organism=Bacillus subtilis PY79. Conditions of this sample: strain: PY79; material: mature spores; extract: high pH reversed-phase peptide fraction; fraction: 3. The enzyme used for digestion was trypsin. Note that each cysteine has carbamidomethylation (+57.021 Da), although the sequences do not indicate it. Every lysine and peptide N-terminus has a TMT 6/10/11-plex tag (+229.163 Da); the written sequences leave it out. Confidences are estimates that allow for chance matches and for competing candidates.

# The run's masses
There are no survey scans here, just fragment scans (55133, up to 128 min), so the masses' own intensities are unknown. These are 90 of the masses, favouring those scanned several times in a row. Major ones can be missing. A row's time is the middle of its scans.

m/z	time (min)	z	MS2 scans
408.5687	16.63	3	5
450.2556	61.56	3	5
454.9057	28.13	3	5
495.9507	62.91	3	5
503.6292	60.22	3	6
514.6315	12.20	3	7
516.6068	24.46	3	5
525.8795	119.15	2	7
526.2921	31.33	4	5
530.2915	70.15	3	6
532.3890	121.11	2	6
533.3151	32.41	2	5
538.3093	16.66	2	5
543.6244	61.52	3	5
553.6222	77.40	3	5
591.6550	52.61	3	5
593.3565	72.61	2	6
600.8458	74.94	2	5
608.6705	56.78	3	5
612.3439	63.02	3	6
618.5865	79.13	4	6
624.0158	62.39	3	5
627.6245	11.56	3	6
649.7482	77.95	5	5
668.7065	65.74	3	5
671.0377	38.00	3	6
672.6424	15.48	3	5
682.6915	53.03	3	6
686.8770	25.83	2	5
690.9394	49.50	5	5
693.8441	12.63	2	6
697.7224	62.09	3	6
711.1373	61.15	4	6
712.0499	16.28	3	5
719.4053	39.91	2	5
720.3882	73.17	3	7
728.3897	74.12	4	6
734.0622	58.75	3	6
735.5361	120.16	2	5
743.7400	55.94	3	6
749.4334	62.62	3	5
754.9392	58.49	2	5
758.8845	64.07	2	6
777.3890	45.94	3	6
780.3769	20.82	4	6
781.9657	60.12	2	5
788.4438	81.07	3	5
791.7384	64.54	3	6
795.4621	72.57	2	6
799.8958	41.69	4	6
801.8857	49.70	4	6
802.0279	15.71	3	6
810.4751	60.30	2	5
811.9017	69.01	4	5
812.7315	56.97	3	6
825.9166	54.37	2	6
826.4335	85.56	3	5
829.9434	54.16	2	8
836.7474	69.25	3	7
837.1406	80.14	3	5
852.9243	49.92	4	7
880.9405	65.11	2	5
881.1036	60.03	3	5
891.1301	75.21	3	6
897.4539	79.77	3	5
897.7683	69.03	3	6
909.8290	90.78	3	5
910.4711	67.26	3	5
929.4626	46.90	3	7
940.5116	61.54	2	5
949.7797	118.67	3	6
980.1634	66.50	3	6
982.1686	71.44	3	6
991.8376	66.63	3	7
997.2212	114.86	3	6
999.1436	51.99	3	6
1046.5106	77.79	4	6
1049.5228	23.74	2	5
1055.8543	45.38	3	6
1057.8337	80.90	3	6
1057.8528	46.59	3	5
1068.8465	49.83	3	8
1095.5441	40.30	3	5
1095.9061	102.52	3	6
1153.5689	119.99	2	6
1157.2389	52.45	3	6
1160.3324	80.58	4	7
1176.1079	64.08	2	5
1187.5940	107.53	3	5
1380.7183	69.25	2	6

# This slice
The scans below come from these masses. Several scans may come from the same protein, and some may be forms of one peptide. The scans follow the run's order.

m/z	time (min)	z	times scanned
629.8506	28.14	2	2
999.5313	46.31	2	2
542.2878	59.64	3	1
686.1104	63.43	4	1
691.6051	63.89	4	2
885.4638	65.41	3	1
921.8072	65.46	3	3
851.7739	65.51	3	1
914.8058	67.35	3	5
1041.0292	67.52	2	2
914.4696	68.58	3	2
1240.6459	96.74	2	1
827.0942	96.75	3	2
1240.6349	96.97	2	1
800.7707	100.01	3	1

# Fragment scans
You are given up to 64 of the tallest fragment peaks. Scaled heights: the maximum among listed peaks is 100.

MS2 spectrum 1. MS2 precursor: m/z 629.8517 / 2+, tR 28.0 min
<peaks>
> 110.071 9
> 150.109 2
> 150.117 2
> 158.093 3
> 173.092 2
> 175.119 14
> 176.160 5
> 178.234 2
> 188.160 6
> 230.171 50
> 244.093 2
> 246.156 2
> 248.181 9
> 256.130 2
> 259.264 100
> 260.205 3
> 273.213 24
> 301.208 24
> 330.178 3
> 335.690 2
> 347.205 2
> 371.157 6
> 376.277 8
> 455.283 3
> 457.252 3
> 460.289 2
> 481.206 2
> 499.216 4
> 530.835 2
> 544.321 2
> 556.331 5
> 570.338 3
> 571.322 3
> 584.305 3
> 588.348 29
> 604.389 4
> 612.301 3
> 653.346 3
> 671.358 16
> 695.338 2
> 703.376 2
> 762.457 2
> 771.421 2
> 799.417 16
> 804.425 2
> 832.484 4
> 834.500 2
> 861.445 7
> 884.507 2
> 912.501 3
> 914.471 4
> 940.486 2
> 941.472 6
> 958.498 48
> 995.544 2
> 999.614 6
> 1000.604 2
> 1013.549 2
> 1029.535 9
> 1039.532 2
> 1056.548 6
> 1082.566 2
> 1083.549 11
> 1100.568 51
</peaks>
Peaks accounted for:
175.119 → y(1) +R
246.156 → y(2) +A
347.205 → y(3) +T
460.289 → y(4) +L
588.348 → y(5) +Q
703.376 → y(6) +D
804.425 → y(7) +T
861.445 → y(8) +G
958.498 → y(9) +P
301.208 → b(1) +A
455.283 → b(3) +PG
556.331 → b(4) +T
671.358 → b(5) +D
799.417 → b(6) +Q
912.501 → b(7) +L
1013.549 → b(8) +T
158.093 → y(1)-NH3
330.178 → y(3)-NH3
570.338 → y(5)-H2O
571.322 → y(5)-NH3
940.486 → y(9)-H2O
941.472 → y(9)-NH3
653.346 → b(5)-H2O
995.544 → b(8)-H2O
273.213 → a(1)
771.421 → a(6)
884.507 → a(7)
173.092 → internal-TA
244.093 → internal-DQ
256.130 → internal-PGT
371.157 → internal-PGTD
499.216 → internal-PGTDQ
612.301 → internal-PGTDQL
230.171 → cleaved tag
Possible identities:
  APGTDQLTAR - secure, 99%
From: Uncharacterized protein YvbT (yvbT, O32254)

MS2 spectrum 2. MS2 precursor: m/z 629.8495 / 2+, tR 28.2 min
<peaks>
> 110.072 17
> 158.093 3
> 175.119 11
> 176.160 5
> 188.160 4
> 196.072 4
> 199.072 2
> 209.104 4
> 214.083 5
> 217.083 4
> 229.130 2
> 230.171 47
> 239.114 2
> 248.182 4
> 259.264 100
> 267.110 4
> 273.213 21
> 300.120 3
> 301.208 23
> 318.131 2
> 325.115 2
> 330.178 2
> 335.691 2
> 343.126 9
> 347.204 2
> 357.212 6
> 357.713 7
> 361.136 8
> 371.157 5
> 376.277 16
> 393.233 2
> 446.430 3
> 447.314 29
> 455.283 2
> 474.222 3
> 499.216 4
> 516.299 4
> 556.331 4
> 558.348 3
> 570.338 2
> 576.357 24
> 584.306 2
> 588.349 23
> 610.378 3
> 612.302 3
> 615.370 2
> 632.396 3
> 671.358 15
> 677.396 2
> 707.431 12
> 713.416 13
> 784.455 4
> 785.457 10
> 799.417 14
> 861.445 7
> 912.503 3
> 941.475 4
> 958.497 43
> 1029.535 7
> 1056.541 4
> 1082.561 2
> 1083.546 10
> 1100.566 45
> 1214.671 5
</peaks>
Same precursor as scan 1 and at about the same time. The peaks in common include that scan's b(5), b(6), b(7), y(1), y(3), y(5), y(8) and y(9).
Peaks accounted for:
175.119 → y(1) +R
347.204 → y(3) +TA
588.349 → y(5) +QL
861.445 → y(8) +GTD
958.497 → y(9) +P
301.208 → b(1) +A
455.283 → b(3) +PG
556.331 → b(4) +T
671.358 → b(5) +D
799.417 → b(6) +Q
912.503 → b(7) +L
158.093 → y(1)-NH3
229.130 → y(2)-NH3
330.178 → y(3)-NH3
570.338 → y(5)-H2O
941.475 → y(9)-NH3
273.213 → a(1)
371.157 → internal-PGTD
499.216 → internal-PGTDQ
612.302 → internal-PGTDQL
230.171 → cleaved tag
Possible identities:
  APGTDQLTAR - secure, 99%
From: Uncharacterized protein YvbT (yvbT, O32254)

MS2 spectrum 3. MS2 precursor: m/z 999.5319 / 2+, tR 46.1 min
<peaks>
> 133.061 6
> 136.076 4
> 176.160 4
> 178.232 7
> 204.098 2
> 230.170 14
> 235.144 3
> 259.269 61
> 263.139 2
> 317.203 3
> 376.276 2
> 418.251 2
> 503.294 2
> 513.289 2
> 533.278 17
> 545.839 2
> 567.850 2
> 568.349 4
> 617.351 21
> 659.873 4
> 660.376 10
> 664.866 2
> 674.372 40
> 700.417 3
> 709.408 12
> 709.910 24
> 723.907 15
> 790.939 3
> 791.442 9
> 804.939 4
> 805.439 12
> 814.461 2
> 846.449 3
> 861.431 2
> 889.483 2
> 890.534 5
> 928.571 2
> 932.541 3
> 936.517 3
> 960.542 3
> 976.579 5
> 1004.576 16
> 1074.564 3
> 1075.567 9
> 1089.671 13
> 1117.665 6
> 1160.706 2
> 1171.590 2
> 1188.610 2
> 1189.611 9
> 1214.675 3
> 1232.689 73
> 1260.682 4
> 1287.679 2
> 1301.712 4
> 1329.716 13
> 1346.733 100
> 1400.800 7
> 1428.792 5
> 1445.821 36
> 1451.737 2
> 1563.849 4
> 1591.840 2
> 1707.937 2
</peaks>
Peaks accounted for:
133.061 → y(1) +N
204.098 → y(2) +A
317.203 → b(1) +S
418.251 → b(2) +T
533.278 → b(3) +D
890.534 → b(4) +K
1004.576 → b(5) +N
1117.665 → b(6) +I
1232.689 → b(7) +D
1346.733 → b(8) +N
804.939 → b(10)(2+) +VY
1707.937 → b(11) +V
1214.675 → b(7)-H2O
1329.716 → b(8)-NH3
664.866 → b(8)-H2O(2+)
1591.840 → b(10)-NH3
976.579 → a(5)
1089.671 → a(6)
235.144 → internal-VY-CO
263.139 → internal-VY
700.417 → internal-DKNI
136.076 → imm(Y)
230.170 → cleaved tag
Possible identities:
  STDKNIDNVYVSAN - secure, 99%
From: Probable spore germination lipoprotein YhcN (yhcN, P54598)

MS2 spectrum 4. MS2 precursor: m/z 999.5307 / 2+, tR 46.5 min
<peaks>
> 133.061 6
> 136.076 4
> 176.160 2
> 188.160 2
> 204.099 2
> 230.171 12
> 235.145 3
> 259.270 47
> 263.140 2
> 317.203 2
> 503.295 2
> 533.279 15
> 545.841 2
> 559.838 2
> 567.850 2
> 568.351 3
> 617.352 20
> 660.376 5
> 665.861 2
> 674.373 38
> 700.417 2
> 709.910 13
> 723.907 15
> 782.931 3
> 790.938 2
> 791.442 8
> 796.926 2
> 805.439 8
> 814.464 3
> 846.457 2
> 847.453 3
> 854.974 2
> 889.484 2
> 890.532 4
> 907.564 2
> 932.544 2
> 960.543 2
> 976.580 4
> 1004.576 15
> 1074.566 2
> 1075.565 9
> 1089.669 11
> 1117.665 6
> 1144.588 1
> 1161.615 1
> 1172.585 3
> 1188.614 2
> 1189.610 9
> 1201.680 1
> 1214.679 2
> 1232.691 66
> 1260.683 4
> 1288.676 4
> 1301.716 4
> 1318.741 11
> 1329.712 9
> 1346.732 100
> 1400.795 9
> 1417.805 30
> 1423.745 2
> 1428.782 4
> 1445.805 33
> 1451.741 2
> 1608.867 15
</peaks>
The same precursor as scan 3 and at about the same time. Shared peaks include that scan's b(3), b(4), b(5), b(6), b(7), b(8), y(1) and y(2).
Peaks accounted for:
133.061 → y(1) +N
204.099 → y(2) +A
317.203 → b(1) +S
533.279 → b(3) +TD
890.532 → b(4) +K
1004.576 → b(5) +N
1117.665 → b(6) +I
1232.691 → b(7) +D
1346.732 → b(8) +N
1445.805 → b(9) +V
1608.867 → b(10) +Y
1214.679 → b(7)-H2O
1329.712 → b(8)-NH3
1428.782 → b(9)-NH3
976.580 → a(5)
1089.669 → a(6)
1318.741 → a(8)
1417.805 → a(9)
235.145 → internal-VY-CO
263.140 → internal-VY
700.417 → internal-DKNI
136.076 → imm(Y)
230.171 → cleaved tag
Possible identities:
  STDKNIDNVYVSAN - secure, 99%
From: Probable spore germination lipoprotein YhcN (yhcN, P54598)

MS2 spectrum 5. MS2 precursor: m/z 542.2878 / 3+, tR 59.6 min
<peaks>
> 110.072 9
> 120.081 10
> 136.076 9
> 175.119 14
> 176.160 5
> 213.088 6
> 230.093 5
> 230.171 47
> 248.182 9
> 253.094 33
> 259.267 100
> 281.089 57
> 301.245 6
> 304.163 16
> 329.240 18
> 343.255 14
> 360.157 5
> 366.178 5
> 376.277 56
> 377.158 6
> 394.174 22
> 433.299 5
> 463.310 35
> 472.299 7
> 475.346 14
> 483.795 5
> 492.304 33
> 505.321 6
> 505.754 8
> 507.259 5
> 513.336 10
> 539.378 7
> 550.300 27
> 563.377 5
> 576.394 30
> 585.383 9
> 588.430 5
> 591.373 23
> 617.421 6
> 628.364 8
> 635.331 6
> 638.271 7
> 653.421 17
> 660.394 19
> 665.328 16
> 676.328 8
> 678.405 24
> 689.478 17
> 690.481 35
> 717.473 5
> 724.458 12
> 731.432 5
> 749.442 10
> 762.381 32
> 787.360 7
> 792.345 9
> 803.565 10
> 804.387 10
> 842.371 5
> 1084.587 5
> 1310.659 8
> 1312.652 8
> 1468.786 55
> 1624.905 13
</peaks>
Peaks accounted for:
175.119 → y(1) +R
304.163 → y(2) +E
550.300 → y(4) +FV
665.328 → y(5) +D
762.381 → y(6) +P
329.240 → b(1) +V
492.304 → b(2) +Y
591.373 → b(3) +V
678.405 → b(4) +S
749.442 → b(5) +A
660.394 → b(4)-H2O
731.432 → b(5)-H2O
301.245 → a(1)
563.377 → a(3)
360.157 → internal-PDF
120.081 → imm(F)
136.076 → imm(Y)
230.171 → cleaved tag
Possible identities:
  VYVSANPDFVER - secure, 99%
From: Probable spore germination lipoprotein YhcN (yhcN, P54598)

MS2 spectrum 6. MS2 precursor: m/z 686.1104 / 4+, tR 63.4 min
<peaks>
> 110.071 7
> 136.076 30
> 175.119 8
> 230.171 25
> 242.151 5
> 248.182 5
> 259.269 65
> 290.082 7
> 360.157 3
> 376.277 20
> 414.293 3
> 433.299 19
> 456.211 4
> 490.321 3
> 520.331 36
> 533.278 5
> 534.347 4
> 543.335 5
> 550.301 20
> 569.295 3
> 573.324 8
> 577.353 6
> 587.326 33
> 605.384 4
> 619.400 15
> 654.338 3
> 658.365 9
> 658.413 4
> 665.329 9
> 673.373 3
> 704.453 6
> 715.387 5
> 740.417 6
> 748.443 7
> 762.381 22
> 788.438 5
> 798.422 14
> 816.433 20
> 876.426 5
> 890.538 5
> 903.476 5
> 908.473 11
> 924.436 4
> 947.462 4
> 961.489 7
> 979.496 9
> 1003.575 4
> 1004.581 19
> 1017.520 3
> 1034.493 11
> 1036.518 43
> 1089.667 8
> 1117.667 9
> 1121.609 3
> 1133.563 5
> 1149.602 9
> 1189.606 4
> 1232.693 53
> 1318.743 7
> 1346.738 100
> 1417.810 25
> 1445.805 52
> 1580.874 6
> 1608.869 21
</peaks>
Against scan 3, this peptide measures about 743.36 Da heavier. Recurring here: scan 3's b(3), b(4), b(5), b(6), b(7) and b(8). Moved by the same mass: scan 3's y(1) to 876.426 (y(7) here), y(2) to 947.462 (y(8) here).
Peaks accounted for:
175.119 → y(1) +R
550.301 → y(4) +FVE
665.329 → y(5) +D
762.381 → y(6) +P
876.426 → y(7) +N
947.462 → y(8) +A
1034.493 → y(9) +S
1133.563 → y(10) +V
533.278 → b(3) +STD
890.538 → b(4) +K
1004.581 → b(5) +N
1117.667 → b(6) +I
1232.693 → b(7) +D
1346.738 → b(8) +N
1445.805 → b(9) +V
1608.869 → b(10) +Y
1089.667 → a(6)
1318.743 → a(8)
1417.810 → a(9)
1580.874 → a(10)
360.157 → internal-PDF
136.076 → imm(Y)
230.171 → cleaved tag
Possible identities:
  STDKNIDNVYVSANPDFVER - secure, 99%
From: Probable spore germination lipoprotein YhcN (yhcN, P54598)

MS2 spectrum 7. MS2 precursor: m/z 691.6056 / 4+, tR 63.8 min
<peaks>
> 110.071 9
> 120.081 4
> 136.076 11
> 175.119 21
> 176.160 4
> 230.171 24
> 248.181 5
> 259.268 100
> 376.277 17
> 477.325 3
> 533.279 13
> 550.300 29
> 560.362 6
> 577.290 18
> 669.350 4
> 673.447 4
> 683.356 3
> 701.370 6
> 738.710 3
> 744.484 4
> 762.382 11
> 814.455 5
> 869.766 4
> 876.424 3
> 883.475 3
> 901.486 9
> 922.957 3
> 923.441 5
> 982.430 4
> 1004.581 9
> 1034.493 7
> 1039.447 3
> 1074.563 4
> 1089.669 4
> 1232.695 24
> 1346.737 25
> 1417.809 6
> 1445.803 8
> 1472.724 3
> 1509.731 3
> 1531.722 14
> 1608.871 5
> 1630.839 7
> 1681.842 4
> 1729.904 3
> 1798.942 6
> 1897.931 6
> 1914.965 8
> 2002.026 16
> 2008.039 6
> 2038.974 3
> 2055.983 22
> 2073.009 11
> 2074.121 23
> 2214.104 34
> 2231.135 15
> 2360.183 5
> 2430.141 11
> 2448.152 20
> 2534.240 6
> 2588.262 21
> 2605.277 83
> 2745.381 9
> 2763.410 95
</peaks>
Peaks accounted for: none made
Possible identities: unassigned

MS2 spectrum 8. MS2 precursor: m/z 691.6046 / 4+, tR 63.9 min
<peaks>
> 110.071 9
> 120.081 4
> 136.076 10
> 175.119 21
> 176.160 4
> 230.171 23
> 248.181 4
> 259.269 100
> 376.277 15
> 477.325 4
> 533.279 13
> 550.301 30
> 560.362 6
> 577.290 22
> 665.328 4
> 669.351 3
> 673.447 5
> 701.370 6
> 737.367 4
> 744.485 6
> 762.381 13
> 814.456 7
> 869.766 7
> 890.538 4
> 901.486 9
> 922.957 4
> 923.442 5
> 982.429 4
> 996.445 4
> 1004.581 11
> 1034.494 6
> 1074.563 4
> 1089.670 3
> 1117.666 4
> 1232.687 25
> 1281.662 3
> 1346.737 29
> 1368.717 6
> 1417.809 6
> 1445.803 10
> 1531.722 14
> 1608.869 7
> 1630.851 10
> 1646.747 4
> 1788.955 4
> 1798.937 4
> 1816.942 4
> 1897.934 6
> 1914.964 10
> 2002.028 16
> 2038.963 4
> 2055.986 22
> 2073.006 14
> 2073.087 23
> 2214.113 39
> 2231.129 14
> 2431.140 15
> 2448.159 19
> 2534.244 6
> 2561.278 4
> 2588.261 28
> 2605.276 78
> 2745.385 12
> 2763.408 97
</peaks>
Peaks accounted for: none made
Possible identities: no peptide assigned

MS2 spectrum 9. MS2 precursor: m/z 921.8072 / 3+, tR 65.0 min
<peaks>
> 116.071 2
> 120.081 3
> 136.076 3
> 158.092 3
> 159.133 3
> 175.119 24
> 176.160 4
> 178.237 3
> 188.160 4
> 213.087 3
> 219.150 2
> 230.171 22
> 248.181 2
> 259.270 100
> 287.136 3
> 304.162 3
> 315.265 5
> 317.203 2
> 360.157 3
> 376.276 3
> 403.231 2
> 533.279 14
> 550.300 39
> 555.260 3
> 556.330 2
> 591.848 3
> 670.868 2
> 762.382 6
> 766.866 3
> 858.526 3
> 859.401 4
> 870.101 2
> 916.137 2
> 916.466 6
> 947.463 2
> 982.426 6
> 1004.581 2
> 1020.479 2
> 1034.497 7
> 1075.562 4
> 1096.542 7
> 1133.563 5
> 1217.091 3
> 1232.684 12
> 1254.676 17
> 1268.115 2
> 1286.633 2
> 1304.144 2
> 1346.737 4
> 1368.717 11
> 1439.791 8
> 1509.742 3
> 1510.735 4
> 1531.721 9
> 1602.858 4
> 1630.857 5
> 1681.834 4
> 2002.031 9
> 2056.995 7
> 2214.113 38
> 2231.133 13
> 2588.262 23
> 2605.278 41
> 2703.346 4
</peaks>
Relative to scan 6, the neutral mass is about 21.99 Da heavier. Recurring here: that scan's b(3), b(5), y(1), y(4), y(6), y(8), y(9) and y(10). Moved by the same mass: that scan's b(7) to 1254.676, b(8) to 1368.717, b(10) to 1630.857.
Peaks accounted for:
175.119 → y(1) +R
304.162 → y(2) +E
403.231 → y(3) +V
550.300 → y(4) +F
762.382 → y(6) +PD
947.463 → y(8) +AN
1034.497 → y(9) +S
1133.563 → y(10) +V
1509.742 → y(13) +NVY
2231.133 → y(17)
317.203 → b(1) +S
533.279 → b(3) +TD
1004.581 → b(5) +KN
1254.676 → b(7) +ID(+21.98)
1368.717 → b(8) +N
1630.857 → b(10) +VY
2002.031 → b(14)
2214.113 → b(16) +PD
158.092 → y(1)-NH3
287.136 → y(2)-NH3
859.401 → y(7)-NH3
1286.633 → b(19)-NH3(2+)
1602.858 → a(10)
916.137 → precursor-NH3(3+)
213.087 → internal-PD
360.157 → internal-PDF
120.081 → imm(F)
136.076 → imm(Y)
230.171 → cleaved tag
916.466 → precursor-NH3(3+) 13C
1510.735 → y(13) 13C
Possible identities:
  STDKNIDNVYVSANPDFVER with a sodium ion in place of a proton (+21.982 Da); the site is not settled - probable, 90%
From: Probable spore germination lipoprotein YhcN (yhcN, P54598)

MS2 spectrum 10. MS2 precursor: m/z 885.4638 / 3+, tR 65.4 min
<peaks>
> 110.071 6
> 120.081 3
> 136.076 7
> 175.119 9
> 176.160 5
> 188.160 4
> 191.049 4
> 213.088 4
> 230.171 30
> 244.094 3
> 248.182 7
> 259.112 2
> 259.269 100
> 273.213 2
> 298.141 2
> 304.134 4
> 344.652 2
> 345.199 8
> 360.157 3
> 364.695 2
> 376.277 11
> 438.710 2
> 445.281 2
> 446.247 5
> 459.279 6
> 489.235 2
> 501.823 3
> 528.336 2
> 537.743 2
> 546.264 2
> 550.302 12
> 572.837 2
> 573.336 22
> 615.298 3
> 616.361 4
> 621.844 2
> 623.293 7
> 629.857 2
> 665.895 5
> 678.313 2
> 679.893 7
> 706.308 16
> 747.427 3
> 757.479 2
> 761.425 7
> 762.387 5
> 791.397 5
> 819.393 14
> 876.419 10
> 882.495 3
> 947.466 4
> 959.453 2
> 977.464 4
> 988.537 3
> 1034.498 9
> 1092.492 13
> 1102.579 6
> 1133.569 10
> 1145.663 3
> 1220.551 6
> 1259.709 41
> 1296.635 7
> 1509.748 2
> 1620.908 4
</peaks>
Relative to scan 6, the neutral mass is about 87.04 Da lighter. Shared peaks include that scan's y(1), y(4), y(6), y(8), y(9) and y(10). Moved by the same mass: scan 6's b(3) to 446.247 (b(2) here), b(7) to 1145.663 (b(6) here), b(8) to 1259.709 (b(7) here).
Peaks accounted for:
175.119 → y(1) +R
550.302 → y(4) +FVE
762.387 → y(6) +PD
947.466 → y(8) +AN
1034.498 → y(9) +S
1133.569 → y(10) +V
1296.635 → y(11) +Y
1509.748 → y(13) +NV
446.247 → b(2) +TD
459.279 → b(4)(2+) +KN
1145.663 → b(6) +ID
573.336 → b(6)(2+)
1259.709 → b(7) +N
679.893 → b(8)(2+) +V
761.425 → b(9)(2+) +Y
1620.908 → b(10) +V
621.844 → b(7)-NH3(2+)
360.157 → internal-PDF
120.081 → imm(F)
136.076 → imm(Y)
230.171 → cleaved tag
Possible identities:
  TDKNIDNVYVSANPDFVER - secure, 99%
From: Probable spore germination lipoprotein YhcN (yhcN, P54598)

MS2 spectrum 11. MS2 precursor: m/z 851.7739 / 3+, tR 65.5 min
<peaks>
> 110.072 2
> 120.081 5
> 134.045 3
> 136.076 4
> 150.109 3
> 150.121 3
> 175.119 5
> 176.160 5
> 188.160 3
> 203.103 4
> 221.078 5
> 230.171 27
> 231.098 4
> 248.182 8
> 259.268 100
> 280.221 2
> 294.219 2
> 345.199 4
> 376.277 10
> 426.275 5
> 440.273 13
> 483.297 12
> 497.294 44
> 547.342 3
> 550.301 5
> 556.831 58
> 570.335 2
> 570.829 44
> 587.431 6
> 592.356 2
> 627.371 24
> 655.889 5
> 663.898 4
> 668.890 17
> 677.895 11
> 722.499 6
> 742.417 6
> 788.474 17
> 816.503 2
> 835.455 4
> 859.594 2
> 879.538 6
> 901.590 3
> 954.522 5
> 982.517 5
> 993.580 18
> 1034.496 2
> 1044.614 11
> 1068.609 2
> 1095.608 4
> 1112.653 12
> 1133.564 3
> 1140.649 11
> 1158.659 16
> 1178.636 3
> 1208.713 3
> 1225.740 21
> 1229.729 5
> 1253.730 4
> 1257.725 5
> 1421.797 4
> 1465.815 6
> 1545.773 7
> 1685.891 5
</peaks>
Against scan 10, the neutral mass is about 101.07 Da lighter. The peaks in common include scan 10's y(1), y(4), y(9) and y(10). Shifted by that mass: scan 10's b(6) to 1044.614 (b(5) here), b(7) to 1158.659 (b(6) here).
Peaks accounted for:
175.119 → y(1) +R
550.301 → y(4) +FVE
1034.496 → y(9)
1133.564 → y(10) +V
345.199 → b(1) +D
816.503 → b(3) +KN
1044.614 → b(5) +ID
1158.659 → b(6) +N
1257.725 → b(7) +V
1140.649 → b(6)-H2O
570.829 → b(6)-H2O(2+)
1229.729 → a(7)
120.081 → imm(F)
136.076 → imm(Y)
230.171 → cleaved tag
Possible identities:
  DKNIDNVYVSANPDFVER - probable, 90%
From: Probable spore germination lipoprotein YhcN (yhcN, P54598)

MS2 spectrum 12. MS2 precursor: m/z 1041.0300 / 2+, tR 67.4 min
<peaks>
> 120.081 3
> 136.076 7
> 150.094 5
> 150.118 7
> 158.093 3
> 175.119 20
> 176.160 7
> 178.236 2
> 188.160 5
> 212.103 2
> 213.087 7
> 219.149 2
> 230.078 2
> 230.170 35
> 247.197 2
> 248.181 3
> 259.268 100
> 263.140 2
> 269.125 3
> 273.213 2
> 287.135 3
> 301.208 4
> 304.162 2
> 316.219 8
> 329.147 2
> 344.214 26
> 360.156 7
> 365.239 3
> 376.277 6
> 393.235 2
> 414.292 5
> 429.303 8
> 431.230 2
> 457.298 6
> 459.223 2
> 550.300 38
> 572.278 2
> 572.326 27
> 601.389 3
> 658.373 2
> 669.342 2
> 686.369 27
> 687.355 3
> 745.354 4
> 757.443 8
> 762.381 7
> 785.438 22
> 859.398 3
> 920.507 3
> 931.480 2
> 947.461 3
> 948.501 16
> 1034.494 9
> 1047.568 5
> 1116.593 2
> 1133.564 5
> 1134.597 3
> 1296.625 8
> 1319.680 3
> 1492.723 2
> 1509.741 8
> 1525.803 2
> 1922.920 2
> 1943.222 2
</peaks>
Relative to scan 5, the neutral mass is about 456.20 Da heavier. The peaks in common include that scan's y(1), y(2), y(4) and y(6). Shifted by that mass: that scan's b(1) to 785.438 (b(5) here), b(2) to 948.501 (b(6) here), b(3) to 1047.568 (b(7) here), b(4) to 1134.597 (b(8) here).
Peaks accounted for:
175.119 → y(1) +R
304.162 → y(2) +E
550.300 → y(4) +FV
762.381 → y(6) +PD
947.461 → y(8) +AN
1034.494 → y(9) +S
1133.564 → y(10) +V
1296.625 → y(11) +Y
1509.741 → y(13) +NV
344.214 → b(1) +N
457.298 → b(2) +I
572.326 → b(3) +D
686.369 → b(4) +N
785.438 → b(5) +V
948.501 → b(6) +Y
1047.568 → b(7) +V
1134.597 → b(8) +S
1319.680 → b(10) +AN
158.093 → y(1)-NH3
287.135 → y(2)-NH3
745.354 → y(6)-NH3
859.398 → y(7)-NH3
1492.723 → y(13)-NH3
669.342 → b(4)-NH3
931.480 → b(6)-NH3
1116.593 → b(8)-H2O
316.219 → a(1)
429.303 → a(2)
658.373 → a(4)
757.443 → a(5)
920.507 → a(6)
212.103 → internal-NP
213.087 → internal-PD
230.078 → internal-DN
263.140 → internal-VY
329.147 → internal-DNV
360.156 → internal-PDF
459.223 → internal-PDFV
120.081 → imm(F)
136.076 → imm(Y)
230.170 → cleaved tag
Possible identities:
  NIDNVYVSANPDFVER - secure, 99%
From: Probable spore germination lipoprotein YhcN (yhcN, P54598)

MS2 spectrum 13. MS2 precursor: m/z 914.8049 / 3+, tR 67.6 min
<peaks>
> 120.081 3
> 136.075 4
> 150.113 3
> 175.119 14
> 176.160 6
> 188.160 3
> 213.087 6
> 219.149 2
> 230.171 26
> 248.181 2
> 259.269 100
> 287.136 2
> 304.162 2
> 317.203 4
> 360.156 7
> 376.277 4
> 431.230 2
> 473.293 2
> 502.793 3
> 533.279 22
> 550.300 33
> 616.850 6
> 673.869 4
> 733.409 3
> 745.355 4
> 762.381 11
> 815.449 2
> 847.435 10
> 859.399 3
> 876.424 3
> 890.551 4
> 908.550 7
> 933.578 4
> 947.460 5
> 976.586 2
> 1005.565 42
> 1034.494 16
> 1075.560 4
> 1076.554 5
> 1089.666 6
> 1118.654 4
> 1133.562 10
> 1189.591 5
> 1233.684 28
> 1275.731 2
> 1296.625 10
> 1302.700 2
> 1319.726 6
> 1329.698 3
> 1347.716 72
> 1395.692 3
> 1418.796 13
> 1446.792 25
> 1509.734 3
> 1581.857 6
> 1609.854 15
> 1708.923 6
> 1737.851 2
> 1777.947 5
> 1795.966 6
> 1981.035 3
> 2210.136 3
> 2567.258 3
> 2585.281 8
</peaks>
Against scan 6, this peptide measures about 0.98 Da heavier. The peaks in common include scan 6's b(3), y(1), y(4), y(6), y(7), y(8), y(9) and y(10). Shifted by that mass: that scan's b(5) to 1005.565, b(6) to 1118.654, b(7) to 1233.684, b(8) to 1347.716, b(9) to 1446.792.
Peaks accounted for:
175.119 → y(1) +R
304.162 → y(2) +E
550.300 → y(4) +FV
762.381 → y(6) +PD
876.424 → y(7) +N
947.460 → y(8) +A
1034.494 → y(9) +S
1133.562 → y(10) +V
1296.625 → y(11) +Y
1395.692 → y(12) +V
1509.734 → y(13) +N
1737.851 → y(15) +ID
2210.136 → y(17) +KN(+0.98)
317.203 → b(1) +S
533.279 → b(3) +TD
1005.565 → b(5) +KN(+0.98)
1118.654 → b(6) +I
1233.684 → b(7) +D
1347.716 → b(8) +N
1446.792 → b(9) +V
1609.854 → b(10) +Y
1708.923 → b(11) +V
1795.966 → b(12) +S
1981.035 → b(14) +AN
287.136 → y(2)-NH3
745.355 → y(6)-NH3
859.399 → y(7)-NH3
1329.698 → b(8)-H2O
1777.947 → b(12)-H2O
1319.726 → a(8)
1418.796 → a(9)
1581.857 → a(10)
213.087 → internal-PD
360.156 → internal-PDF
473.293 → internal-DK
120.081 → imm(F)
136.075 → imm(Y)
230.171 → cleaved tag
Possible identities:
  STDKN(+0.98)IDNVYVSANPDFVER - secure, 99%
From: Probable spore germination lipoprotein YhcN (yhcN, P54598)

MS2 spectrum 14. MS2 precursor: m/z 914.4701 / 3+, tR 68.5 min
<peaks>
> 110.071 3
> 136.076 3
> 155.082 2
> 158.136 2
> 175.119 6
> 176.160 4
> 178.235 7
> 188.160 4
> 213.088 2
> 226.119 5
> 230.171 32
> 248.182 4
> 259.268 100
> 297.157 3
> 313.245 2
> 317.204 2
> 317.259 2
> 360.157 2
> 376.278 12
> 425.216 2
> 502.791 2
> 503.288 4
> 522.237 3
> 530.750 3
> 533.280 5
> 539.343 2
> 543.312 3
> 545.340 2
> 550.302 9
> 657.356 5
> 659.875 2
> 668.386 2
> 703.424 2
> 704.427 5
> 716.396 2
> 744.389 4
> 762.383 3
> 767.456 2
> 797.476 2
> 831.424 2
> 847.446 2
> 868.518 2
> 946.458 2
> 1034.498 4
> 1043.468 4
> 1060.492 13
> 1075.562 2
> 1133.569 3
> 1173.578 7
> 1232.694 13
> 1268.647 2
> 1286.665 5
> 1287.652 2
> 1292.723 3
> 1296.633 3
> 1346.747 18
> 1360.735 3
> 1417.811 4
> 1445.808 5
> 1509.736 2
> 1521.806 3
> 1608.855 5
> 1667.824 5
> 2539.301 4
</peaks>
The same neutral mass as scan 6, in a different charge state, but 5 min later. Recurring here: scan 6's b(8), b(9), b(10), y(1), y(4), y(6), y(9) and y(10).
Peaks accounted for:
175.119 → y(1) +R
550.302 → y(4) +FVE
762.383 → y(6) +PD
1034.498 → y(9) +SAN
1133.569 → y(10) +V
1296.633 → y(11) +Y
1509.736 → y(13) +NV
317.204 → b(1) +S
533.280 → b(3) +TD
502.791 → b(5)(2+) +KN
1232.694 → b(7) +ID
1346.747 → b(8) +N
1445.808 → b(9) +V
1608.855 → b(10) +Y
1417.811 → a(9)
360.157 → internal-PDF
136.076 → imm(Y)
230.171 → cleaved tag
Possible identities:
  STDKNIDNVYVSANPDFVER - probable, 90%
From: Probable spore germination lipoprotein YhcN (yhcN, P54598)

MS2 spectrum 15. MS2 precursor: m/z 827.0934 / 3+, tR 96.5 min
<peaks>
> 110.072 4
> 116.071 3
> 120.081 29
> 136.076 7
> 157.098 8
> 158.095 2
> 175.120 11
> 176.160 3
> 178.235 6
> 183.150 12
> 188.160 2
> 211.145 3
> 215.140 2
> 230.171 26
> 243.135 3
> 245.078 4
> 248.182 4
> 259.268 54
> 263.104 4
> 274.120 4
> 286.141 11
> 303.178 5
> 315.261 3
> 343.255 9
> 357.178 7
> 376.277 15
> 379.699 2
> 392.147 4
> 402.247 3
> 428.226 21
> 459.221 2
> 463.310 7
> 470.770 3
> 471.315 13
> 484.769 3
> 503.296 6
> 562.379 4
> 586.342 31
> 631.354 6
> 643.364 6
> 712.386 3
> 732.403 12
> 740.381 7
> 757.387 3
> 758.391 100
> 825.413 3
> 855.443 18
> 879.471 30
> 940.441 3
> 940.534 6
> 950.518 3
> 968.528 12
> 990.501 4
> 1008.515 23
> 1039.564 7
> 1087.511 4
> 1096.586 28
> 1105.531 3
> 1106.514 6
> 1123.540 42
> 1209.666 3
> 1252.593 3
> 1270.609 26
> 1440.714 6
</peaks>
Peaks accounted for:
175.120 → y(1) +R
303.178 → y(2) +Q
402.247 → y(3) +V
503.296 → y(4) +T
631.354 → y(5) +Q
732.403 → y(6) +T
879.471 → y(7) +F
1008.515 → y(8) +E
1123.540 → y(9) +D
1270.609 → y(10) +F
1440.714 → y(12) +GL
343.255 → b(1) +I
471.315 → b(2) +Q
586.342 → b(3) +N(+0.98)
643.364 → b(4) +G
758.391 → b(5) +D
855.443 → b(6) +P
968.528 → b(7) +I
1039.564 → b(8) +A
1096.586 → b(9) +G
1209.666 → b(10) +L
158.095 → y(1)-NH3
990.501 → y(8)-H2O
1105.531 → y(9)-H2O
1106.514 → y(9)-NH3
1252.593 → y(10)-H2O
740.381 → b(5)-H2O
950.518 → b(7)-H2O
315.261 → a(1)
940.534 → a(7)
183.150 → internal-PI-CO
211.145 → internal-PI
245.078 → internal-DE
263.104 → internal-FD
392.147 → internal-FDE
120.081 → imm(F)
230.171 → cleaved tag
Possible identities:
  IQN(+0.98)GDPIAGLFDEFTQTVQR - secure, 99%
From: Probable spore germination lipoprotein YhcN (yhcN, P54598)

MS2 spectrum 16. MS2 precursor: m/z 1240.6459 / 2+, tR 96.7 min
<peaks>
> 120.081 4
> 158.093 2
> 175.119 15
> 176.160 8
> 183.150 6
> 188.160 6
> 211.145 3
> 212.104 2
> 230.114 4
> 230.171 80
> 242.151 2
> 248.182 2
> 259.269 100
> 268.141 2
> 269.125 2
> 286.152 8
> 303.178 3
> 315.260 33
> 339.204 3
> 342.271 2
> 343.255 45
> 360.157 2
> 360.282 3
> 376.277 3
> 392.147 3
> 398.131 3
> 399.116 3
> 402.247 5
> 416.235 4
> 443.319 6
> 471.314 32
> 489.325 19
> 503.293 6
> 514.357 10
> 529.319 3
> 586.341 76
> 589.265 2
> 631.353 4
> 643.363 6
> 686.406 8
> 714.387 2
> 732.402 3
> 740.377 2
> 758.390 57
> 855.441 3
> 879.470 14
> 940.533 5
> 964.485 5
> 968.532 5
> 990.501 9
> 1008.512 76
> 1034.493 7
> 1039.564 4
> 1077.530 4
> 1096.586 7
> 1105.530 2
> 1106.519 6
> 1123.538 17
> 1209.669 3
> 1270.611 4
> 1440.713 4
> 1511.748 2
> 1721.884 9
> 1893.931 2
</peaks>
Peaks accounted for:
175.119 → y(1) +R
303.178 → y(2) +Q
402.247 → y(3) +V
503.293 → y(4) +T
631.353 → y(5) +Q
732.402 → y(6) +T
879.470 → y(7) +F
1008.512 → y(8) +E
1123.538 → y(9) +D
1270.611 → y(10) +F
1440.713 → y(12) +GL
1511.748 → y(13) +A
1721.884 → y(15) +PI
1893.931 → y(17) +GD
343.255 → b(1) +I
471.314 → b(2) +Q
586.341 → b(3) +N(+0.98)
643.363 → b(4) +G
758.390 → b(5) +D
855.441 → b(6) +P
968.532 → b(7) +I
1039.564 → b(8) +A
1096.586 → b(9) +G
1209.669 → b(10) +L
158.093 → y(1)-NH3
286.152 → y(2)-NH3
714.387 → y(6)-H2O
990.501 → y(8)-H2O
1105.530 → y(9)-H2O
1106.519 → y(9)-NH3
740.377 → b(5)-H2O
315.260 → a(1)
443.319 → a(2)
940.533 → a(7)
183.150 → internal-PI-CO
211.145 → internal-PI
212.104 → internal-TQ-H2O
230.114 → internal-TQ
242.151 → internal-IAG
339.204 → internal-PIAG
392.147 → internal-FDE
120.081 → imm(F)
230.171 → cleaved tag
Possible identities:
  IQN(+0.98)GDPIAGLFDEFTQTVQR picked at isotope +1 - probable, 90%
From: Probable spore germination lipoprotein YhcN (yhcN, P54598)

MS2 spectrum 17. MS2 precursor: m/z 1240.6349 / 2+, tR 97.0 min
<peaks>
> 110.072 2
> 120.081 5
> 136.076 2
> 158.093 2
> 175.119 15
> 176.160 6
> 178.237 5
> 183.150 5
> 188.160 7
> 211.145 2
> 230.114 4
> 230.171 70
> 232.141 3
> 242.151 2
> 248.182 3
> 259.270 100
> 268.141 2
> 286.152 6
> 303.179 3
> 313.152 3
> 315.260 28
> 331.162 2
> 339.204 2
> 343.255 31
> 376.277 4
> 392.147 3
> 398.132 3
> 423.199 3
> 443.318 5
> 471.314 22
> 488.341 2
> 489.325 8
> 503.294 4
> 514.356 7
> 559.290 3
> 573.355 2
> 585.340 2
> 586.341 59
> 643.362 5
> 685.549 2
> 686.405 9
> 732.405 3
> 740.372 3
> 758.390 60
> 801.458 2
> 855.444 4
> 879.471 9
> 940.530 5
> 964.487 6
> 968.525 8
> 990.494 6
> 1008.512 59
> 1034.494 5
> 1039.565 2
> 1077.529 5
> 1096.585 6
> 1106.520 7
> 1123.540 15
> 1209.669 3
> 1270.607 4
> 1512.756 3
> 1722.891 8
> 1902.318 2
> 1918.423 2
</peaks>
Peaks accounted for:
175.119 → y(1) +R
303.179 → y(2) +Q
503.294 → y(4) +TV
732.405 → y(6) +TQ
879.471 → y(7) +F
1008.512 → y(8) +E
1123.540 → y(9) +D
1270.607 → y(10) +F
343.255 → b(1) +I
471.314 → b(2) +Q
586.341 → b(3) +N(+0.98)
643.362 → b(4) +G
758.390 → b(5) +D
855.444 → b(6) +P
968.525 → b(7) +I
1039.565 → b(8) +A
1096.585 → b(9) +G
1209.669 → b(10) +L
158.093 → y(1)-NH3
286.152 → y(2)-NH3
990.494 → y(8)-H2O
1106.520 → y(9)-NH3
740.372 → b(5)-H2O
315.260 → a(1)
443.318 → a(2)
940.530 → a(7)
183.150 → internal-PI-CO
211.145 → internal-PI
230.114 → internal-TQ
242.151 → internal-IAG
313.152 → internal-TQT-H2O
331.162 → internal-TQT
339.204 → internal-PIAG
392.147 → internal-FDE
120.081 → imm(F)
230.171 → cleaved tag
Possible identities:
  IQN(+0.98)GDPIAGLFDEFTQTVQR picked at isotope +1 - probable, 90%
From: Probable spore germination lipoprotein YhcN (yhcN, P54598)

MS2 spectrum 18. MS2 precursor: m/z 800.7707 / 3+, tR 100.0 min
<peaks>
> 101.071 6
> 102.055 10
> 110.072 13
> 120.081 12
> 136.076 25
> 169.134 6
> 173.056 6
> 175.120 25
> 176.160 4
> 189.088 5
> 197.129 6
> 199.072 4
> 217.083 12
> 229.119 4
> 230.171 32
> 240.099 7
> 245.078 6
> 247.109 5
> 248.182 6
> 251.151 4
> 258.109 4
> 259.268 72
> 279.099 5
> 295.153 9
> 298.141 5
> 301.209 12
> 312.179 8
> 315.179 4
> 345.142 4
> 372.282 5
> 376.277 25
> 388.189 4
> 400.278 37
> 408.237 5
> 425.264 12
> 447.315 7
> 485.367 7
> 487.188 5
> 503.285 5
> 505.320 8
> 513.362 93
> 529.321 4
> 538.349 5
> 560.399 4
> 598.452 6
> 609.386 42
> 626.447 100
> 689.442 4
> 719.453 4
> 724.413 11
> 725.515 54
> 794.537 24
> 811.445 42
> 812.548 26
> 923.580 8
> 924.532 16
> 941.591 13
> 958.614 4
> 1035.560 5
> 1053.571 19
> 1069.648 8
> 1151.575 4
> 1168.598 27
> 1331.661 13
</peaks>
Peaks accounted for:
175.120 → y(1) +R
312.179 → y(2) +H
425.264 → y(3) +L
538.349 → y(4) +I
609.386 → y(5) +A
724.413 → y(6) +D
811.445 → y(7) +S
924.532 → y(8) +I
1053.571 → y(9) +E
1168.598 → y(10) +D
1331.661 → y(11) +Y
301.209 → b(1) +A
400.278 → b(2) +V
513.362 → b(3) +I
626.447 → b(4) +I
725.515 → b(5) +V
812.548 → b(6) +S
941.591 → b(7) +E
1069.648 → b(8) +Q
295.153 → y(2)-NH3
408.237 → y(3)-NH3
1035.560 → y(9)-H2O
1151.575 → y(10)-NH3
794.537 → b(6)-H2O
923.580 → b(7)-H2O
372.282 → a(2)
485.367 → a(3)
598.452 → a(4)
189.088 → internal-SE-CO
199.072 → internal-SE-H2O
217.083 → internal-SE
240.099 → internal-EQ-H2O
245.078 → internal-DE
251.151 → internal-LH
258.109 → internal-EQ
279.099 → internal-YD
345.142 → internal-SEQ
101.071 → imm(Q)
102.055 → imm(E)
110.072 → imm(H)
136.076 → imm(Y)
230.171 → cleaved tag
Possible identities:
  AVIIVSEQYDEISDAILHR - secure, 99%
From: UPF0750 membrane protein YqfU (yqfU, P54478)

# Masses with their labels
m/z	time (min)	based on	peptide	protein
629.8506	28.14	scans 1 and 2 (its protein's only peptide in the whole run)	APGTDQLTAR	yvbT (rests on one peptide)
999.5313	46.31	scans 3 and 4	STDKNIDNVYVSAN	yhcN
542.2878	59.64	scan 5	VYVSANPDFVER	yhcN
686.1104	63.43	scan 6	STDKNIDNVYVSANPDFVER	yhcN
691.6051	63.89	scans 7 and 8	not assigned	-
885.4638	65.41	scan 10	TDKNIDNVYVSANPDFVER	yhcN
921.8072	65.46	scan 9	STDKNIDNVYVSANPDFVER with a sodium ion in place of a proton (+21.982 Da); the site is not settled	yhcN
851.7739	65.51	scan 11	DKNIDNVYVSANPDFVER	yhcN
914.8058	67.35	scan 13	STDKN(+0.98)IDNVYVSANPDFVER	yhcN
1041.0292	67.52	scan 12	NIDNVYVSANPDFVER	yhcN
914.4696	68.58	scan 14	STDKNIDNVYVSANPDFVER	yhcN
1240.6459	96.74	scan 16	IQN(+0.98)GDPIAGLFDEFTQTVQR picked at isotope +1	yhcN
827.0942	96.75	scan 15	IQN(+0.98)GDPIAGLFDEFTQTVQR	yhcN
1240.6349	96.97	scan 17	IQN(+0.98)GDPIAGLFDEFTQTVQR picked at isotope +1	yhcN
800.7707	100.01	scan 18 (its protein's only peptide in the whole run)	AVIIVSEQYDEISDAILHR	yqfU (rests on one peptide)

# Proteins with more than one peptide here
- Scans 3, 4, 5, 6, 9, 10, 11, 12, 13, 14, 15, 16 and 17: 7 peptides of Probable spore germination lipoprotein YhcN (yhcN, P54598). These scans cover residues 137-156 and 164-183 of its 189 residues.